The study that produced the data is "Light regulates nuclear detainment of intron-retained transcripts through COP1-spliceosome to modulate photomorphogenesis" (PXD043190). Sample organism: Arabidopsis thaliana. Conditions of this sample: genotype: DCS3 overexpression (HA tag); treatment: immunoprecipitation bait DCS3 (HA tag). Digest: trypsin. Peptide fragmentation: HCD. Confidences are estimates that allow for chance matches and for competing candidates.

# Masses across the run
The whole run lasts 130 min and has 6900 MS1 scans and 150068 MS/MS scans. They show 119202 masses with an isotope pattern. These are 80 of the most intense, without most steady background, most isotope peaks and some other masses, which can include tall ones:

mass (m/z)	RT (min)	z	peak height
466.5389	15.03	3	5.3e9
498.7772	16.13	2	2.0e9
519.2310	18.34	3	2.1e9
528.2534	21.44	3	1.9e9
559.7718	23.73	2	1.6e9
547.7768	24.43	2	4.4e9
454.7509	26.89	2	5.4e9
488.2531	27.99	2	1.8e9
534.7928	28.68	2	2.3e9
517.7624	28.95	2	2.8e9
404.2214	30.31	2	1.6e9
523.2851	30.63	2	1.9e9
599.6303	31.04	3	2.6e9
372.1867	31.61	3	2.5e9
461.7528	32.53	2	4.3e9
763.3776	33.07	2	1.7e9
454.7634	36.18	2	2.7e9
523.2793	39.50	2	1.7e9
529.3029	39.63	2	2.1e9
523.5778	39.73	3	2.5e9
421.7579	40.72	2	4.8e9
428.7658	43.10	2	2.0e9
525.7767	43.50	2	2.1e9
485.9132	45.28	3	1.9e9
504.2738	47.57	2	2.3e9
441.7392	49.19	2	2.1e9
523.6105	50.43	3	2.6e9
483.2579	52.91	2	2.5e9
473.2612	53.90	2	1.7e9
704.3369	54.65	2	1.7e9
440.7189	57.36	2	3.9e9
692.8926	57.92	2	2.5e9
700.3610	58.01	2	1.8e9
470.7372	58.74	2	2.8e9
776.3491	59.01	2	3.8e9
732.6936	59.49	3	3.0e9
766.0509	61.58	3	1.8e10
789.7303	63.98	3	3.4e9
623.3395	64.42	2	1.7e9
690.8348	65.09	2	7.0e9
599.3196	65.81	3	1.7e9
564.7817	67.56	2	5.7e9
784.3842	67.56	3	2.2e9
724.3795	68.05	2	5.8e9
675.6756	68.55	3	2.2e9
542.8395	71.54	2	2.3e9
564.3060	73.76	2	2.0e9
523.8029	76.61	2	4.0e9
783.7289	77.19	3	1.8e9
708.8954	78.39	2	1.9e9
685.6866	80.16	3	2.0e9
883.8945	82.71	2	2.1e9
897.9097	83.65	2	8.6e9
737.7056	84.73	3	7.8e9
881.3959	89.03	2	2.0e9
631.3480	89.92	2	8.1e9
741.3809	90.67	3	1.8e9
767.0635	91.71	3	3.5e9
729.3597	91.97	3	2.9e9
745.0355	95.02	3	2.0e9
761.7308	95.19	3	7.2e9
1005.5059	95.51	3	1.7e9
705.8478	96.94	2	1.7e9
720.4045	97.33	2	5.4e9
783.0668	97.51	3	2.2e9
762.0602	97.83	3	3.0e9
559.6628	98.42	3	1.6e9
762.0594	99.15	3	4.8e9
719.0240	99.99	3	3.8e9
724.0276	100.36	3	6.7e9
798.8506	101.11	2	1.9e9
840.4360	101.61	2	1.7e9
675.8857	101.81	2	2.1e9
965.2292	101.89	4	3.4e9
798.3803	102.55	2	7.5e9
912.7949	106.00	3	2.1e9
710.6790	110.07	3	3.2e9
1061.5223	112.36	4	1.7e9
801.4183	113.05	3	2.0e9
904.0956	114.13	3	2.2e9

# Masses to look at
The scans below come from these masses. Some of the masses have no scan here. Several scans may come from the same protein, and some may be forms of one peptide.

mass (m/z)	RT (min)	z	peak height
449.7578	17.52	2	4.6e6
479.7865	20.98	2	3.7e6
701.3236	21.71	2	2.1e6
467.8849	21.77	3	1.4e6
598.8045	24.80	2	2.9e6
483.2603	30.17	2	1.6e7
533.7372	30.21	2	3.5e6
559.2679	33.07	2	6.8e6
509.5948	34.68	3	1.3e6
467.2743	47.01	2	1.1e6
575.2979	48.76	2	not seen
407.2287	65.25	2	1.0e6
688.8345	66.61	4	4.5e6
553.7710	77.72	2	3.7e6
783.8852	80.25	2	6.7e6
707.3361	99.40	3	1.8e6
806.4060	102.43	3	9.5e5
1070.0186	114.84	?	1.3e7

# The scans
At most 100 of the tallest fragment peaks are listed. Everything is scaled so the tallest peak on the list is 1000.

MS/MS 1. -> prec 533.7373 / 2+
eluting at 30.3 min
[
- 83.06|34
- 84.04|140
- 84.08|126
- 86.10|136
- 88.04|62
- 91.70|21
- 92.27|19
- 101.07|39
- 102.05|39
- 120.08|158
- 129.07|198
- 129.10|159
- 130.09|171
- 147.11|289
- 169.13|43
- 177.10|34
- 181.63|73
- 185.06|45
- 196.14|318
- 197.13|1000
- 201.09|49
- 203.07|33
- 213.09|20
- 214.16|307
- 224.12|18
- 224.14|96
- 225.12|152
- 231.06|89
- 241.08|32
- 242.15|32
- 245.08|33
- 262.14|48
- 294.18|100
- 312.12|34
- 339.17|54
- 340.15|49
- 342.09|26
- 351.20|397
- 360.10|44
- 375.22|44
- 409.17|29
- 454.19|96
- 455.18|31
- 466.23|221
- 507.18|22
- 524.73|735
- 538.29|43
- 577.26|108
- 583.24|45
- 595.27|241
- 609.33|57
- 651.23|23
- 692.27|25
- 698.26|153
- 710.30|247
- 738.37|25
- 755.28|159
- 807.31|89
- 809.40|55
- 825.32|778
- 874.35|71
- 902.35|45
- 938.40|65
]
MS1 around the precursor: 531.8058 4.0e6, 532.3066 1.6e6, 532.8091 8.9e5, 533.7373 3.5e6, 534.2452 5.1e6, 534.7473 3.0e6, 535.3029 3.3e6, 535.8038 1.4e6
Fragment annotation:
825.32: y7
524.73: p-H2O++
351.20: y3
214.16: a2
147.11: y1
710.30: y6
595.27: y5
466.23: y4
130.09: y1-NH3
129.10: y1-H2O
755.28: b7-H2O
120.08: F immonium
698.26: b6-H2O
225.12: b2-NH3
84.04: E-H2O immonium
86.10: L/I immonium
84.08: K-NH3 immonium
577.26: y5-H2O
294.18: y2
224.14: b2-H2O
454.19: b4-H2O
231.06: int DD
807.31: y7-H2O
938.40: y8
88.04: D immonium
339.17: b3-H2O
340.15: b3-NH3
902.35: b8-H2O
583.24: b5-H2O
360.10: int DDE
101.07: a1
102.05: E immonium
245.08: int DE
203.07: int DD-CO
242.15: b2
455.18: b4-NH3
342.09: int DDE-H2O
Match: QIDDEDGFK
Conf.: high
Not ruled out: -
Source protein: Bifunctional aspartokinase/homoserine dehydrogenase 1, chloroplastic (AKHSDH1, Q9SA18)

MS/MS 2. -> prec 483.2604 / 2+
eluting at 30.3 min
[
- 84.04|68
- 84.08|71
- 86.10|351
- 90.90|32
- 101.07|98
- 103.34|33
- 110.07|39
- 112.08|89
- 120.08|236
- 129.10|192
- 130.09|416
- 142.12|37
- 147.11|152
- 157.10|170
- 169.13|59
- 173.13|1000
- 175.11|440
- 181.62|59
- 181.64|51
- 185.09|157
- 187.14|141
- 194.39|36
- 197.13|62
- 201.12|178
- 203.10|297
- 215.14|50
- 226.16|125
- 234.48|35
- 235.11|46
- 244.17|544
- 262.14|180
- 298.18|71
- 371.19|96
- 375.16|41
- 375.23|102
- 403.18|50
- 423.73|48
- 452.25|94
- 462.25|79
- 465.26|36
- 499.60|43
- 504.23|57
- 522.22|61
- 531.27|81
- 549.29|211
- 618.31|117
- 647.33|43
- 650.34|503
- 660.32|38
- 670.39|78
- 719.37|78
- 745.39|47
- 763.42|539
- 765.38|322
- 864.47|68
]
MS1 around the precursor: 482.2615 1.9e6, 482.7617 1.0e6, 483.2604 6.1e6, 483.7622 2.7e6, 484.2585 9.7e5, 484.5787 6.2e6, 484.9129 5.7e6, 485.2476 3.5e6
Fragment annotation:
173.13: int SL-CO
763.42: y7
650.34: y6
175.11: a2
130.09: y1-NH3
86.10: L/I immonium
203.10: b2
549.29: y5
129.10: y1-H2O
262.14: y2
201.12: int SL
185.09: b2-H2O
147.11: y1
187.14: int TL-CO
375.23: y3
531.27: y5-H2O
462.25: y4
84.08: K-NH3 immonium
298.18: b3-H2O
864.47: y8
197.13: int TL-H2O
215.14: int TL
423.73: y8-H2O++
Match: TTLTSSLDK
Conf.: high
Not ruled out: -
Source protein: Thioredoxin M2, chloroplastic (TRXM2, Q9SEU8)

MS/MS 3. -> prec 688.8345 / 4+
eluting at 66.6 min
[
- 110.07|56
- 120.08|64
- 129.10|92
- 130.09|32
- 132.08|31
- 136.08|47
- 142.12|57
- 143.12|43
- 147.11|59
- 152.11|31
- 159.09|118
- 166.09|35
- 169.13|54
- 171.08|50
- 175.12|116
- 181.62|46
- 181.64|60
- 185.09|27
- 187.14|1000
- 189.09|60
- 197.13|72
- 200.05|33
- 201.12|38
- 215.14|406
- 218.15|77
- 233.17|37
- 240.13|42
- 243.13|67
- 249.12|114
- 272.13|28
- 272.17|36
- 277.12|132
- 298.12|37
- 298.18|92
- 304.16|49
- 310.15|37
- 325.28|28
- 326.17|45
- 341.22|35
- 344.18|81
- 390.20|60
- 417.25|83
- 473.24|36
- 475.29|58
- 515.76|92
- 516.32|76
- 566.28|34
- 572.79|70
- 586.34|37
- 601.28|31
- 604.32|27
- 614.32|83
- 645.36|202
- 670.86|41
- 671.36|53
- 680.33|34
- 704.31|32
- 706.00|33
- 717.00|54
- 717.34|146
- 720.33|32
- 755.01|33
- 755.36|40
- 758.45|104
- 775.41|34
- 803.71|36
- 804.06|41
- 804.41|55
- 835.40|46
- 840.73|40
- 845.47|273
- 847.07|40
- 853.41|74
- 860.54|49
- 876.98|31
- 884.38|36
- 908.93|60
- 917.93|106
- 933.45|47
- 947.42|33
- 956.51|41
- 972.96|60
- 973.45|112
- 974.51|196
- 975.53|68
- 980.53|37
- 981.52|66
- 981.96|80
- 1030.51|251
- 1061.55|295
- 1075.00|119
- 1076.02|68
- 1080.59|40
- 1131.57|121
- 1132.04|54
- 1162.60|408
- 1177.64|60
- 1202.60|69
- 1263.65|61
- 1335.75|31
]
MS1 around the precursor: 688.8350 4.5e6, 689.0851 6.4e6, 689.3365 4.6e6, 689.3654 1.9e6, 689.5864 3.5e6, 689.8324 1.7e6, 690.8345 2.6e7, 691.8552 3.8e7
Fragment annotation:
187.14: a2
215.14: b2
1030.51: y9
277.12: int EF
1131.57: y10
1075.00: b19++
159.09: W immonium
249.12: int EF-CO
973.45: y18-NH3++
917.93: y17++
515.76: y9++
129.10: y1-H2O
344.18: b3
981.96: y18++
218.15: y2
853.41: y16++
197.13: b2-H2O
1202.60: y11
243.13: int LE
120.08: F immonium
390.20: int LEF
908.93: y17-H2O++
972.96: y18-H2O++
147.11: y1
475.29: y4
110.07: H immonium
804.41: y7
717.00: b19+++
933.45: y8
326.17: b3-H2O
201.12: y2-NH3
310.15: int HTA
803.71: y21+++
473.24: b4-H2O
566.28: y10++
130.09: y1-NH3
Match: TLEFLWQEGHTAHATPEEAEKEAK
Conf.: high
Not ruled out: -
Source protein: Proline--tRNA ligase, chloroplastic/mitochondrial (OVA6, Q9FYR6)

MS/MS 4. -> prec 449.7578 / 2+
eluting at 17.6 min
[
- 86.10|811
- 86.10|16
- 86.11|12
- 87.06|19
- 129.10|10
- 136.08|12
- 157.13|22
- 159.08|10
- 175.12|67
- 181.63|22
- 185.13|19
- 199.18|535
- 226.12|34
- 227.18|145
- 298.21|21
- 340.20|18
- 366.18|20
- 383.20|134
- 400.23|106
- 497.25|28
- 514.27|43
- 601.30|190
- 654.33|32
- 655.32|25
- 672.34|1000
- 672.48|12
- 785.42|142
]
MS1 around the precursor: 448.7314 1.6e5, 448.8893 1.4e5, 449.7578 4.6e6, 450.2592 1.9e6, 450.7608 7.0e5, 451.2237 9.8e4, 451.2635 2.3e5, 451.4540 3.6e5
Fragment annotation:
672.34: y6
86.10: L/I immonium
199.18: a2
601.30: y5
227.18: b2
785.42: y7
383.20: y3-NH3
400.23: y3
175.12: y1
514.27: y4
226.12: int PQ
654.33: y6-H2O
497.25: y4-NH3
655.32: y6-NH3
157.13: int IA-CO
298.21: b3
87.06: N immonium
185.13: int IA
159.08: int AS
Match: IIASNPQR
Conf.: high
Not ruled out: -
Source protein: Caffeoylshikimate esterase (CSE, Q9C942)

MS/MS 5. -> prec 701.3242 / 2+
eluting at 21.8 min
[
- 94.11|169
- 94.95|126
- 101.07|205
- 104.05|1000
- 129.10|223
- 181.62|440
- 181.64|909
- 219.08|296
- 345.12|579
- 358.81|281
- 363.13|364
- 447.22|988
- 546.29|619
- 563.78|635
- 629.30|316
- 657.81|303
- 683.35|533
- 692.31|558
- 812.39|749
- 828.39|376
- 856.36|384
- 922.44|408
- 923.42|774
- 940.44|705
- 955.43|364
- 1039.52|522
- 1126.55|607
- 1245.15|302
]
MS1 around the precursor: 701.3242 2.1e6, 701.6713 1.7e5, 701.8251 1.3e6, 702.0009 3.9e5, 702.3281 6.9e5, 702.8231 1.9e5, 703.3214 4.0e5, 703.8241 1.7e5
Fragment annotation:
104.05: M immonium
447.22: y4
923.42: y8-NH3
812.39: y7
940.44: y8
563.78: y10++
546.29: y5
1126.55: y10
345.12: b4-H2O
692.31: p-H2O++
683.35: y6
1039.52: y9
922.44: y8-H2O
856.36: b8
955.43: b9
363.13: b4
629.30: y11++
657.81: y12++
219.08: int MS
129.10: y1-H2O
101.07: Q immonium
Match: SGMSVQEHVGNEK
Conf.: high
Not ruled out: -
Source protein: Ran-binding protein 1 homolog a (RANBP1A, Q9LMK7)

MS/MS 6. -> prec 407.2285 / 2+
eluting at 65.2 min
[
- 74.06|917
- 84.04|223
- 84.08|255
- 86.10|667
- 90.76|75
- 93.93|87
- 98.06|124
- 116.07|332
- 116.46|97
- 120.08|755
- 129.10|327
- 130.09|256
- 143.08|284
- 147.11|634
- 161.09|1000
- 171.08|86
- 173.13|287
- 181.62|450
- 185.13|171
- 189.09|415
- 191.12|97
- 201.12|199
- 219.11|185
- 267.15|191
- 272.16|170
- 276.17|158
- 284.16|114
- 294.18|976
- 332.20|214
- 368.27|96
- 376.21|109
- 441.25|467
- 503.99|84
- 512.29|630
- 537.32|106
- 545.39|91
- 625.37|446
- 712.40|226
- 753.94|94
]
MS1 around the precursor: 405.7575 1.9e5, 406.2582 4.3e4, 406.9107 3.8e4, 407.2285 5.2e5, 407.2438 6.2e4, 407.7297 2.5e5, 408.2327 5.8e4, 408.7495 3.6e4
Fragment annotation:
161.09: a2
294.18: y2
74.06: a1
120.08: F immonium
86.10: L/I immonium
147.11: y1
512.29: y4
441.25: y3
625.37: y5
189.09: b2
129.10: y1-H2O
173.13: int SL-CO
130.09: y1-NH3
84.08: K-NH3 immonium
712.40: y6
332.20: int LAF
201.12: int SL
219.11: int AF
185.13: int LA
272.16: int SLA
276.17: y2-H2O
284.16: b3-H2O
191.12: int AF-CO
171.08: b2-H2O
Match: TSLAFFK
Conf.: high
Not ruled out: -
Source protein: Caffeoylshikimate esterase (CSE, Q9C942)

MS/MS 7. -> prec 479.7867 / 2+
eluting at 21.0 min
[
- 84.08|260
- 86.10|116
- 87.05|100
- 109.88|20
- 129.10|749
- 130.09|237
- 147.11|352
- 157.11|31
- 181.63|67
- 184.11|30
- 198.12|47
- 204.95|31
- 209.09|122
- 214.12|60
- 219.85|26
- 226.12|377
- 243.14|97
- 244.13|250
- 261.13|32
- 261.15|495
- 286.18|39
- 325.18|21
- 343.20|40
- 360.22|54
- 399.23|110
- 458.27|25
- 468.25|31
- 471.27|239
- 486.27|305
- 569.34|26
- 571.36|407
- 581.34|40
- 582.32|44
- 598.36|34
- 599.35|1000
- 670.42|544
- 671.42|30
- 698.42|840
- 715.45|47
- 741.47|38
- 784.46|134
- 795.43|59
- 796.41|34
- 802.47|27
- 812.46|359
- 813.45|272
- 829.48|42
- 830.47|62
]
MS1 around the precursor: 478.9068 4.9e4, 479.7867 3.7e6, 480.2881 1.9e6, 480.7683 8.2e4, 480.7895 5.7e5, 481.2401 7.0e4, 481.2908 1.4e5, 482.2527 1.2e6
Fragment annotation:
599.35: b5
698.42: b6
129.10: y1-H2O
670.42: a6
261.15: y2
571.36: a5
812.46: b7
147.11: y1
486.27: b4
84.08: K-NH3 immonium
244.13: y2-NH3
471.27: p-NH3++
130.09: y1-NH3
784.46: y7-H2O
86.10: L/I immonium
399.23: b3
87.05: N immonium
243.14: y2-H2O
214.12: int VN
795.43: b7-NH3
360.22: y3
582.32: b5-NH3
581.34: b5-H2O
343.20: y3-NH3
468.25: b4-H2O
802.47: y7
458.27: a4
Match: RIESIVNK
Conf.: high
Not ruled out: -
Source protein: Alanine--tRNA ligase (ALATS, P36428) (or a close relative)

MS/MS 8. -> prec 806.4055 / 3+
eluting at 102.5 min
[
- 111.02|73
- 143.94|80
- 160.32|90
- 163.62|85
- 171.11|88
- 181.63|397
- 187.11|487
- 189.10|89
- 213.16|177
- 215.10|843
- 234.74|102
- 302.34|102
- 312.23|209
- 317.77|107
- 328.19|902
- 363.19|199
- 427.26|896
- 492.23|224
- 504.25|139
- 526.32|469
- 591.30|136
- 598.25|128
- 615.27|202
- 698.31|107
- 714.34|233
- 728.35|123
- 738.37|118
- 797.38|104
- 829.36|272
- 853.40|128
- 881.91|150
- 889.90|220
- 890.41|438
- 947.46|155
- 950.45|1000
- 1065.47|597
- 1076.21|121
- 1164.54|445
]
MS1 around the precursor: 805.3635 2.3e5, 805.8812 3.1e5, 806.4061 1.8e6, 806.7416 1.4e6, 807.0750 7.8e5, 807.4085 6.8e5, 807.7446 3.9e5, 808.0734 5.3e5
Fragment annotation:
950.45: y8
328.19: b3
427.26: b4
215.10: b2
1065.47: y9
187.11: a2
526.32: b5
1164.54: y10
492.23: y4
312.23: int VLV
615.27: int PTSSNQ
363.19: y3
213.16: int VL
591.30: y5
853.40: y7
738.37: y6
Match: DVLVVIPTSSNQVDPDFVESEK
Conf.: high
Not ruled out: -
Source protein: Bifunctional aspartokinase/homoserine dehydrogenase 1, chloroplastic (AKHSDH1, Q9SA18)

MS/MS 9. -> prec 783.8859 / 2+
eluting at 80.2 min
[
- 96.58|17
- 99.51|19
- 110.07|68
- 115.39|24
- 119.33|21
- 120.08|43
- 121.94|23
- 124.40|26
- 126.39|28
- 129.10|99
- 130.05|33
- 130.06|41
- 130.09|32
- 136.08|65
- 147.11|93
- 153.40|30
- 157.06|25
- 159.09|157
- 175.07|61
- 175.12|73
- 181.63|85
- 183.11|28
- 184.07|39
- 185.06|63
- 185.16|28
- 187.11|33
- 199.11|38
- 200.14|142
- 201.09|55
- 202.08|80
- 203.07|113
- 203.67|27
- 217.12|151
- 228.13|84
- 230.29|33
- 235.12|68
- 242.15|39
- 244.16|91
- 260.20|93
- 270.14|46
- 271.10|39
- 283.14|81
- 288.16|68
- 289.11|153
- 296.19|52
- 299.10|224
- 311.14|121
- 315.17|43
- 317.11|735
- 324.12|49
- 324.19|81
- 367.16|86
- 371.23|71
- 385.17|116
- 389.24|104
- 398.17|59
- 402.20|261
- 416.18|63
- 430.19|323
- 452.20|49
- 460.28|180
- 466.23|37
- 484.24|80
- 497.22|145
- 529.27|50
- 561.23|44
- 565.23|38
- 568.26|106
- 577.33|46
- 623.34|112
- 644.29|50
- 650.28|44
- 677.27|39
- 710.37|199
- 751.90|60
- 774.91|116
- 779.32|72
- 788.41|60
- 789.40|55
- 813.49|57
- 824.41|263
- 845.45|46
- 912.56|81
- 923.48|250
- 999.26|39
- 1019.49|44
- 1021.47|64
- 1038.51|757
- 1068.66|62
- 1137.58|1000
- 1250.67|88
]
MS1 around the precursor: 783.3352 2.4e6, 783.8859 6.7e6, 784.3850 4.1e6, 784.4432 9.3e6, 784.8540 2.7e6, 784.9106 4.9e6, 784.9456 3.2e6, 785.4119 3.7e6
Fragment annotation:
1137.58: y10
1038.51: y9
317.11: b3
430.19: b4
824.41: y7
402.20: a4
923.48: y8
299.10: b3-H2O
710.37: y6
460.28: y4
289.11: a3
200.14: int NI-CO
203.07: b2
623.34: y5
389.24: y3
129.10: y1-H2O
260.20: y2
147.11: y1
1250.67: y11
228.13: int NI
202.08: int SN
371.23: y3-H2O
136.08: Y immonium
1021.47: y9-NH3
185.06: b2-H2O
416.18: int DVNS
175.07: a2
201.09: int AE
529.27: b5
644.29: b6
315.17: int SNI
184.07: int SN-H2O
130.09: y1-NH3
Match: DSNIVDVNSYAELK
Conf.: high
Not ruled out: -
Source protein: Proline--tRNA ligase, chloroplastic/mitochondrial (OVA6, Q9FYR6)

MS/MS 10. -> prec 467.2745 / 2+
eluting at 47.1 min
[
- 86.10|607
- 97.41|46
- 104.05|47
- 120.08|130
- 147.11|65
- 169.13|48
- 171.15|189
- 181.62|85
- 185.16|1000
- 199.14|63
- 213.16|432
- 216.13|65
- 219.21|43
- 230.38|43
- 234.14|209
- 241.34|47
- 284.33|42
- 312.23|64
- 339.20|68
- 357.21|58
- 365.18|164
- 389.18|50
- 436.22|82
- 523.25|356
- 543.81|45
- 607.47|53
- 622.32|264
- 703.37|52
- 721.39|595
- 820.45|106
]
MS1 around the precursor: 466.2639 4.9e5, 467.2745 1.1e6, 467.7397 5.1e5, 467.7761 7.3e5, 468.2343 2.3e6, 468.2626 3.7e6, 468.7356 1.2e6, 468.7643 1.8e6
Fragment annotation:
185.16: a2
86.10: L/I immonium
721.39: y7
213.16: b2
523.25: y5
622.32: y6
234.14: y2
171.15: int VV-CO
365.18: y3
820.45: y8
436.22: y4
147.11: y1
216.13: y2-H2O
312.23: b3
199.14: int VV
357.21: int VVSA
703.37: y7-H2O
389.18: int VSAM
104.05: M immonium
Match: LVVVSAMSK
Conf.: high
Not ruled out: -
Source protein: Bifunctional aspartokinase/homoserine dehydrogenase 1, chloroplastic (AKHSDH1, Q9SA18) (or a close relative)

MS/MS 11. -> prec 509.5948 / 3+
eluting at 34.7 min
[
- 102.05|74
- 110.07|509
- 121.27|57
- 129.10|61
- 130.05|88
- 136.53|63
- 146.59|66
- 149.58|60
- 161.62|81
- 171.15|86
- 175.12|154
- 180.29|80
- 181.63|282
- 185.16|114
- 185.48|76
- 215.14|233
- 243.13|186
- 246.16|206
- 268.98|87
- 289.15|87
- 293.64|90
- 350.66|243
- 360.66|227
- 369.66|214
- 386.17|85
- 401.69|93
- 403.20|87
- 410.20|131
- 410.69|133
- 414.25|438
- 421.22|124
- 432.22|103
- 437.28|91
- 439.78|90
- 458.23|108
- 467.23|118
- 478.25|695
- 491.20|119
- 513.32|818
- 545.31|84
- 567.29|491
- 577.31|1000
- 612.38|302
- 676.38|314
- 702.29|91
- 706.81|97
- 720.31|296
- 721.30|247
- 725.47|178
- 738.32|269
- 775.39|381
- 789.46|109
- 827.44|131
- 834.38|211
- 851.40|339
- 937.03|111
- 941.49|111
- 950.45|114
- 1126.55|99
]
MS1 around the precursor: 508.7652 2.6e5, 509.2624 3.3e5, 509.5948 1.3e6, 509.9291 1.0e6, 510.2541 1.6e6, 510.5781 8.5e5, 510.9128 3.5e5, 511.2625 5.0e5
Fragment annotation:
577.31: y5
513.32: y5-CH4SO
478.25: y4
110.07: H immonium
414.25: y4-CH4SO
851.40: b7
676.38: y6
612.38: y6-CH4SO
720.31: b6-H2O
738.32: b6
721.30: b6-NH3
215.14: int EL-CO
360.66: b6-H2O++
369.66: b6++
834.38: b7-NH3
243.13: int EL
175.12: y1
421.22: y3
491.20: b4-NH3
467.23: b8-NH3++
950.45: b8
789.46: y7
458.23: int NTEL
403.20: int VVGM[Oxidation]
289.15: y5++
102.05: E immonium
Match: QQHNTELVVGM[Oxidation]VR
Conf.: high
Not ruled out: -
Source protein: hypothetical protein (At3g17300, A0A384L5T1)

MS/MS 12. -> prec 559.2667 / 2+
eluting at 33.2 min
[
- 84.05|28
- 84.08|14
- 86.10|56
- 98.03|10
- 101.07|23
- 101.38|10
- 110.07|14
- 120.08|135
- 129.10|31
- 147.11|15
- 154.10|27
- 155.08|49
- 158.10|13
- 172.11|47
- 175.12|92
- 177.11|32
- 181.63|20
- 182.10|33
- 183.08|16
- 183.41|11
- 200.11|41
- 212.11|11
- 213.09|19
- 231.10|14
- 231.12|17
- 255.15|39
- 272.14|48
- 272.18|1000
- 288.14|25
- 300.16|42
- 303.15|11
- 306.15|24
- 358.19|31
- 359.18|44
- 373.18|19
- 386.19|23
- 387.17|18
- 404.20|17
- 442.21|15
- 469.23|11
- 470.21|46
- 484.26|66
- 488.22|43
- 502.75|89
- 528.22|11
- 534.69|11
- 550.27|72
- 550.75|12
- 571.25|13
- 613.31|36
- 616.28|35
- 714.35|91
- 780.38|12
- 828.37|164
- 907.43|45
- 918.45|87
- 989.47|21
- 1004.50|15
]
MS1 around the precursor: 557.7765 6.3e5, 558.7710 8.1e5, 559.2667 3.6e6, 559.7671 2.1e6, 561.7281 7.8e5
Fragment annotation:
272.18: y2
828.37: b8-H2O
120.08: F immonium
175.12: y1
714.35: y6
918.45: y8
550.27: p-H2O++
484.26: y4
172.11: a2
488.22: b5-NH3
200.11: b2
255.15: y2-NH3
613.31: y5
616.28: b6-H2O
182.10: b2-H2O
84.05: E-H2O immonium
288.14: int GFT-H2O
306.15: int GFT
386.19: b4-H2O
101.07: a1
213.09: int PD
387.17: b4-NH3
404.20: b4
183.08: b2-NH3
158.10: y1-NH3
Match: QAGFTEPDPR
Conf.: high
Not ruled out: -
Source protein: Bifunctional aspartokinase/homoserine dehydrogenase 1, chloroplastic (AKHSDH1, Q9SA18)

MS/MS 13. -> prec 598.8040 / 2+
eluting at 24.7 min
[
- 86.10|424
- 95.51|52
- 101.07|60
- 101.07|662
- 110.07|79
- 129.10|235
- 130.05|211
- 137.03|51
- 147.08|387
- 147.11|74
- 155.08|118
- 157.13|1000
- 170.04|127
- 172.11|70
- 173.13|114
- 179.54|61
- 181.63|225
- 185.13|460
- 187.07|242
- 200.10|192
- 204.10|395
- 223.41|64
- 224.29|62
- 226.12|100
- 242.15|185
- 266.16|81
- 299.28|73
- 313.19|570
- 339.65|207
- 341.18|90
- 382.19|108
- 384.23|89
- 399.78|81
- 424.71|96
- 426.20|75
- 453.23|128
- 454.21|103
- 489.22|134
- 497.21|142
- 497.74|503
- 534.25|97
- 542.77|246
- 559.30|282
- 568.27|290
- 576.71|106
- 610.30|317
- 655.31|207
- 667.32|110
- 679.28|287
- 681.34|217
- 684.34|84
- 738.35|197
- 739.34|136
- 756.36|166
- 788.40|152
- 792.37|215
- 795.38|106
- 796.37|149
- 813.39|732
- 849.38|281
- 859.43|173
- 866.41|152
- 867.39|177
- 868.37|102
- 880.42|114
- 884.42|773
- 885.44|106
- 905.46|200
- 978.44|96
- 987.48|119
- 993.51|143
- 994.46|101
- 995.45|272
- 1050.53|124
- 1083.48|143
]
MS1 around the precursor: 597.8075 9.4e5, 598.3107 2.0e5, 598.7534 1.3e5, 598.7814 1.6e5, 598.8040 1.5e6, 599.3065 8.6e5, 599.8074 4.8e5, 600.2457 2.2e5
Fragment annotation:
157.13: a2
884.42: y9
813.39: y8
101.07: Q immonium
313.19: b3
497.74: y10-H2O++
185.13: b2
86.10: L/I immonium
204.10: y2
147.08: y1
995.45: y10-NH3
187.07: y2-NH3
130.05: y1-NH3
655.31: y6
738.35: y7-H2O
200.10: int QA
242.15: int LQ
867.39: y9-NH3
756.36: y7
866.41: y9-H2O
796.37: y8-NH3
993.51: b10
739.34: y7-NH3
1050.53: b11
880.42: b9
795.38: y8-H2O
994.46: y10-H2O
384.23: b4
110.07: H immonium
172.11: int QA-CO
Match: ALQAGTSHNLGQ
Conf.: high
Not ruled out: -
Source protein: Proline--tRNA ligase, chloroplastic/mitochondrial (OVA6, Q9FYR6)

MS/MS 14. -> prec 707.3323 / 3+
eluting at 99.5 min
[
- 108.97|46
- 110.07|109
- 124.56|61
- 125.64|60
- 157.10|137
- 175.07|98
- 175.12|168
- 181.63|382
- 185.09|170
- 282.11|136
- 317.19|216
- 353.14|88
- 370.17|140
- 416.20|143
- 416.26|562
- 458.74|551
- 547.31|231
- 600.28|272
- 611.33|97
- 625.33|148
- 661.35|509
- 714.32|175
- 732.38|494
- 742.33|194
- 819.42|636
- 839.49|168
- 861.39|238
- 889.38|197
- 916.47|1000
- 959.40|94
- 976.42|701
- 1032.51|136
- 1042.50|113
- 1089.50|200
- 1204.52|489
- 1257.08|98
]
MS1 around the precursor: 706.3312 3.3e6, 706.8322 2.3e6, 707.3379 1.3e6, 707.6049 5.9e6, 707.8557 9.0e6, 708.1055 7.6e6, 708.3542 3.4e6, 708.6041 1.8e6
Fragment annotation:
916.47: y9
976.42: b8
819.42: y8
416.26: y4
458.74: y9++
661.35: y6
732.38: y7
1204.52: b10
600.28: b5
861.39: b7
547.31: y5
317.19: y3
1089.50: b9
714.32: b6
185.09: int PS
175.12: y1
370.17: int PSAN
157.10: int PS-CO
110.07: H immonium
175.07: a2
959.40: b8-NH3
Match: DSIFHNFDIDPSANMVAAR
Conf.: high
Not ruled out: -
Source protein: Probable nicotianamine synthase 4 (NAS4, Q9C7X5)

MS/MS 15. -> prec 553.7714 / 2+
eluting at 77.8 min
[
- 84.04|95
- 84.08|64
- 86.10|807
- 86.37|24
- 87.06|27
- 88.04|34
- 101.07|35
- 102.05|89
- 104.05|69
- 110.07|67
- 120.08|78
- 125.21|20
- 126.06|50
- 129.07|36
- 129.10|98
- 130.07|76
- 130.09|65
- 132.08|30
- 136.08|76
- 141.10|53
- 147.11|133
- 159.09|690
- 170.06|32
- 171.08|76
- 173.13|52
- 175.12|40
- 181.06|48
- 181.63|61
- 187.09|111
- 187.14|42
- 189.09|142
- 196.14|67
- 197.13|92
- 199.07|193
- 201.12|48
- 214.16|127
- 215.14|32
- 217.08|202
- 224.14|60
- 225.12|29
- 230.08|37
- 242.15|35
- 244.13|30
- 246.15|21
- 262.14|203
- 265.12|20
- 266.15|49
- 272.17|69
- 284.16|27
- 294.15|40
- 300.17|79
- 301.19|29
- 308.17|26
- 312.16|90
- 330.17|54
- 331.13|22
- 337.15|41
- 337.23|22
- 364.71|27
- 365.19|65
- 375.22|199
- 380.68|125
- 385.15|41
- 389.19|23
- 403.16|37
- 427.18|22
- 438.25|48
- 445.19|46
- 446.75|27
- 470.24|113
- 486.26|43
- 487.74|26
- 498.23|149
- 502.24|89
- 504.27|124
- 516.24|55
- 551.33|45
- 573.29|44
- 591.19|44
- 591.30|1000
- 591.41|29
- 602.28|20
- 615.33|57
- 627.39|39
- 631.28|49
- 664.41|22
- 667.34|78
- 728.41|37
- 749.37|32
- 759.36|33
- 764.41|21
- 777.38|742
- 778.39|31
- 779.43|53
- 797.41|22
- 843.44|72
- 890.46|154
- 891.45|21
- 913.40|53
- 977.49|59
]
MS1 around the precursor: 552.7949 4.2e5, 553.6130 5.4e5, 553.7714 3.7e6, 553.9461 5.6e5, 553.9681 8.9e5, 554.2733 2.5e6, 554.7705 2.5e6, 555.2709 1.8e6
Fragment annotation:
591.30: y5
86.10: L/I immonium
777.38: y6
159.09: W immonium
262.14: y2
217.08: b2
375.22: y3
199.07: b2-H2O
890.46: y7
498.23: b4-H2O
189.09: a2
147.11: y1
380.68: y6-NH3++
504.27: y4
129.10: y1-H2O
84.04: E-H2O immonium
312.16: b3-H2O
102.05: a1
300.17: int LW
272.17: int LW-CO
130.09: y1-NH3
84.08: K-NH3 immonium
977.49: y8
516.24: b4
330.17: b3
173.13: int SL-CO
201.12: int SL
445.19: int SELD
573.29: y5-H2O
486.26: y4-H2O
385.15: int WSE-H2O
403.16: int WSE
88.04: D immonium
759.36: y6-H2O
244.13: y2-H2O
389.19: y6++
Match: ESLWSELDK
Conf.: high
Not ruled out: -
Source protein: NADPH--cytochrome P450 reductase 1 (ATR1, Q9SB48)

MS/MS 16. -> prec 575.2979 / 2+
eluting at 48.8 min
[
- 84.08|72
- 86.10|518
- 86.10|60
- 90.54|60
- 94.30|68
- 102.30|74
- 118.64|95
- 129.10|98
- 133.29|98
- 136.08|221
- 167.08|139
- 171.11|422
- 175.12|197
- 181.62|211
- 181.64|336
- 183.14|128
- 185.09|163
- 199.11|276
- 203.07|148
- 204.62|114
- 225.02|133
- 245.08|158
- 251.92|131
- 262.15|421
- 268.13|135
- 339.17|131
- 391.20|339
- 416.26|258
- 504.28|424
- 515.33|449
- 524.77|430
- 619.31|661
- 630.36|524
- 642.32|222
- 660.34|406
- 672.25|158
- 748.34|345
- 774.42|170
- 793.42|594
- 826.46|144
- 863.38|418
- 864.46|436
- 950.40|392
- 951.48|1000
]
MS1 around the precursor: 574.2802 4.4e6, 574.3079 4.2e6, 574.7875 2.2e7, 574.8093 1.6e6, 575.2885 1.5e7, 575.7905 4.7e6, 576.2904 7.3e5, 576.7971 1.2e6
Fragment annotation:
951.48: y9
793.42: y7
630.36: y6
515.33: y5
864.46: y8
524.77: y10++
171.11: a2
199.11: b2
416.26: y4
136.08: Y immonium
175.12: y1
185.09: int PS
167.08: int PS-H2O
268.13: b3-H2O
339.17: b4-H2O
Match: TPSAYDVVAAR
Conf.: high
Not ruled out: -
Source protein: Protein ENHANCED DISEASE RESISTANCE 4 (EDR4, Q9FHK4)
Probably mixed in: KPPSYSISDEDLESR/3 at m/z 574.94, with y2 262.15, y3 391.20, y4 504.28, y5 619.31, b6 660.34, y6 748.34, y8 950.40

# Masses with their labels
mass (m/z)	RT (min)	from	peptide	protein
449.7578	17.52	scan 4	IIASNPQR	CSE
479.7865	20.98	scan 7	RIESIVNK	ALATS (or a close relative)
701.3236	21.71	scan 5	SGMSVQEHVGNEK	RANBP1A
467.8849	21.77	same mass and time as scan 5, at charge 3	SGMSVQEHVGNEK	RANBP1A
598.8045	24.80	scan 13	ALQAGTSHNLGQ	OVA6
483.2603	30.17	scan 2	TTLTSSLDK	TRXM2
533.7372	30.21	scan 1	QIDDEDGFK	AKHSDH1
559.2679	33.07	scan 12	QAGFTEPDPR	AKHSDH1
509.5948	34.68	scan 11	QQHNTELVVGM[Oxidation]VR	hypothetical protein (A0A384L5T1)
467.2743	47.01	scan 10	LVVVSAMSK	AKHSDH1 (or a close relative)
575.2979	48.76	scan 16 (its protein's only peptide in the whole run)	TPSAYDVVAAR	EDR4 (rests on one peptide)
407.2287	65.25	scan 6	TSLAFFK	CSE
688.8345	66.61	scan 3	TLEFLWQEGHTAHATPEEAEKEAK	OVA6
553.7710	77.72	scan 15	ESLWSELDK	ATR1
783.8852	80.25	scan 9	DSNIVDVNSYAELK	OVA6
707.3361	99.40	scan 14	DSIFHNFDIDPSANMVAAR	NAS4
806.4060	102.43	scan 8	DVLVVIPTSSNQVDPDFVESEK	AKHSDH1
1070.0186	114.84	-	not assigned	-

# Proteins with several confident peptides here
- Scans 1, 8, 10 and 12: 4 peptides of Bifunctional aspartokinase/homoserine dehydrogenase 1, chloroplastic (AKHSDH1, Q9SA18). These scans cover residues 116-124, 232-253, 380-388 and 751-760 of its 911 residues. 1 of the peptides could also come from a close relative.
- Scans 3, 9 and 13: 3 peptides of Proline--tRNA ligase, chloroplastic/mitochondrial (OVA6, Q9FYR6). These scans cover residues 212-235, 282-293 and 468-481 of its 543 residues.
- Scans 4 and 6: 2 peptides of Caffeoylshikimate esterase (CSE, Q9C942). These scans cover residues 122-128 and 222-229 of its 332 residues.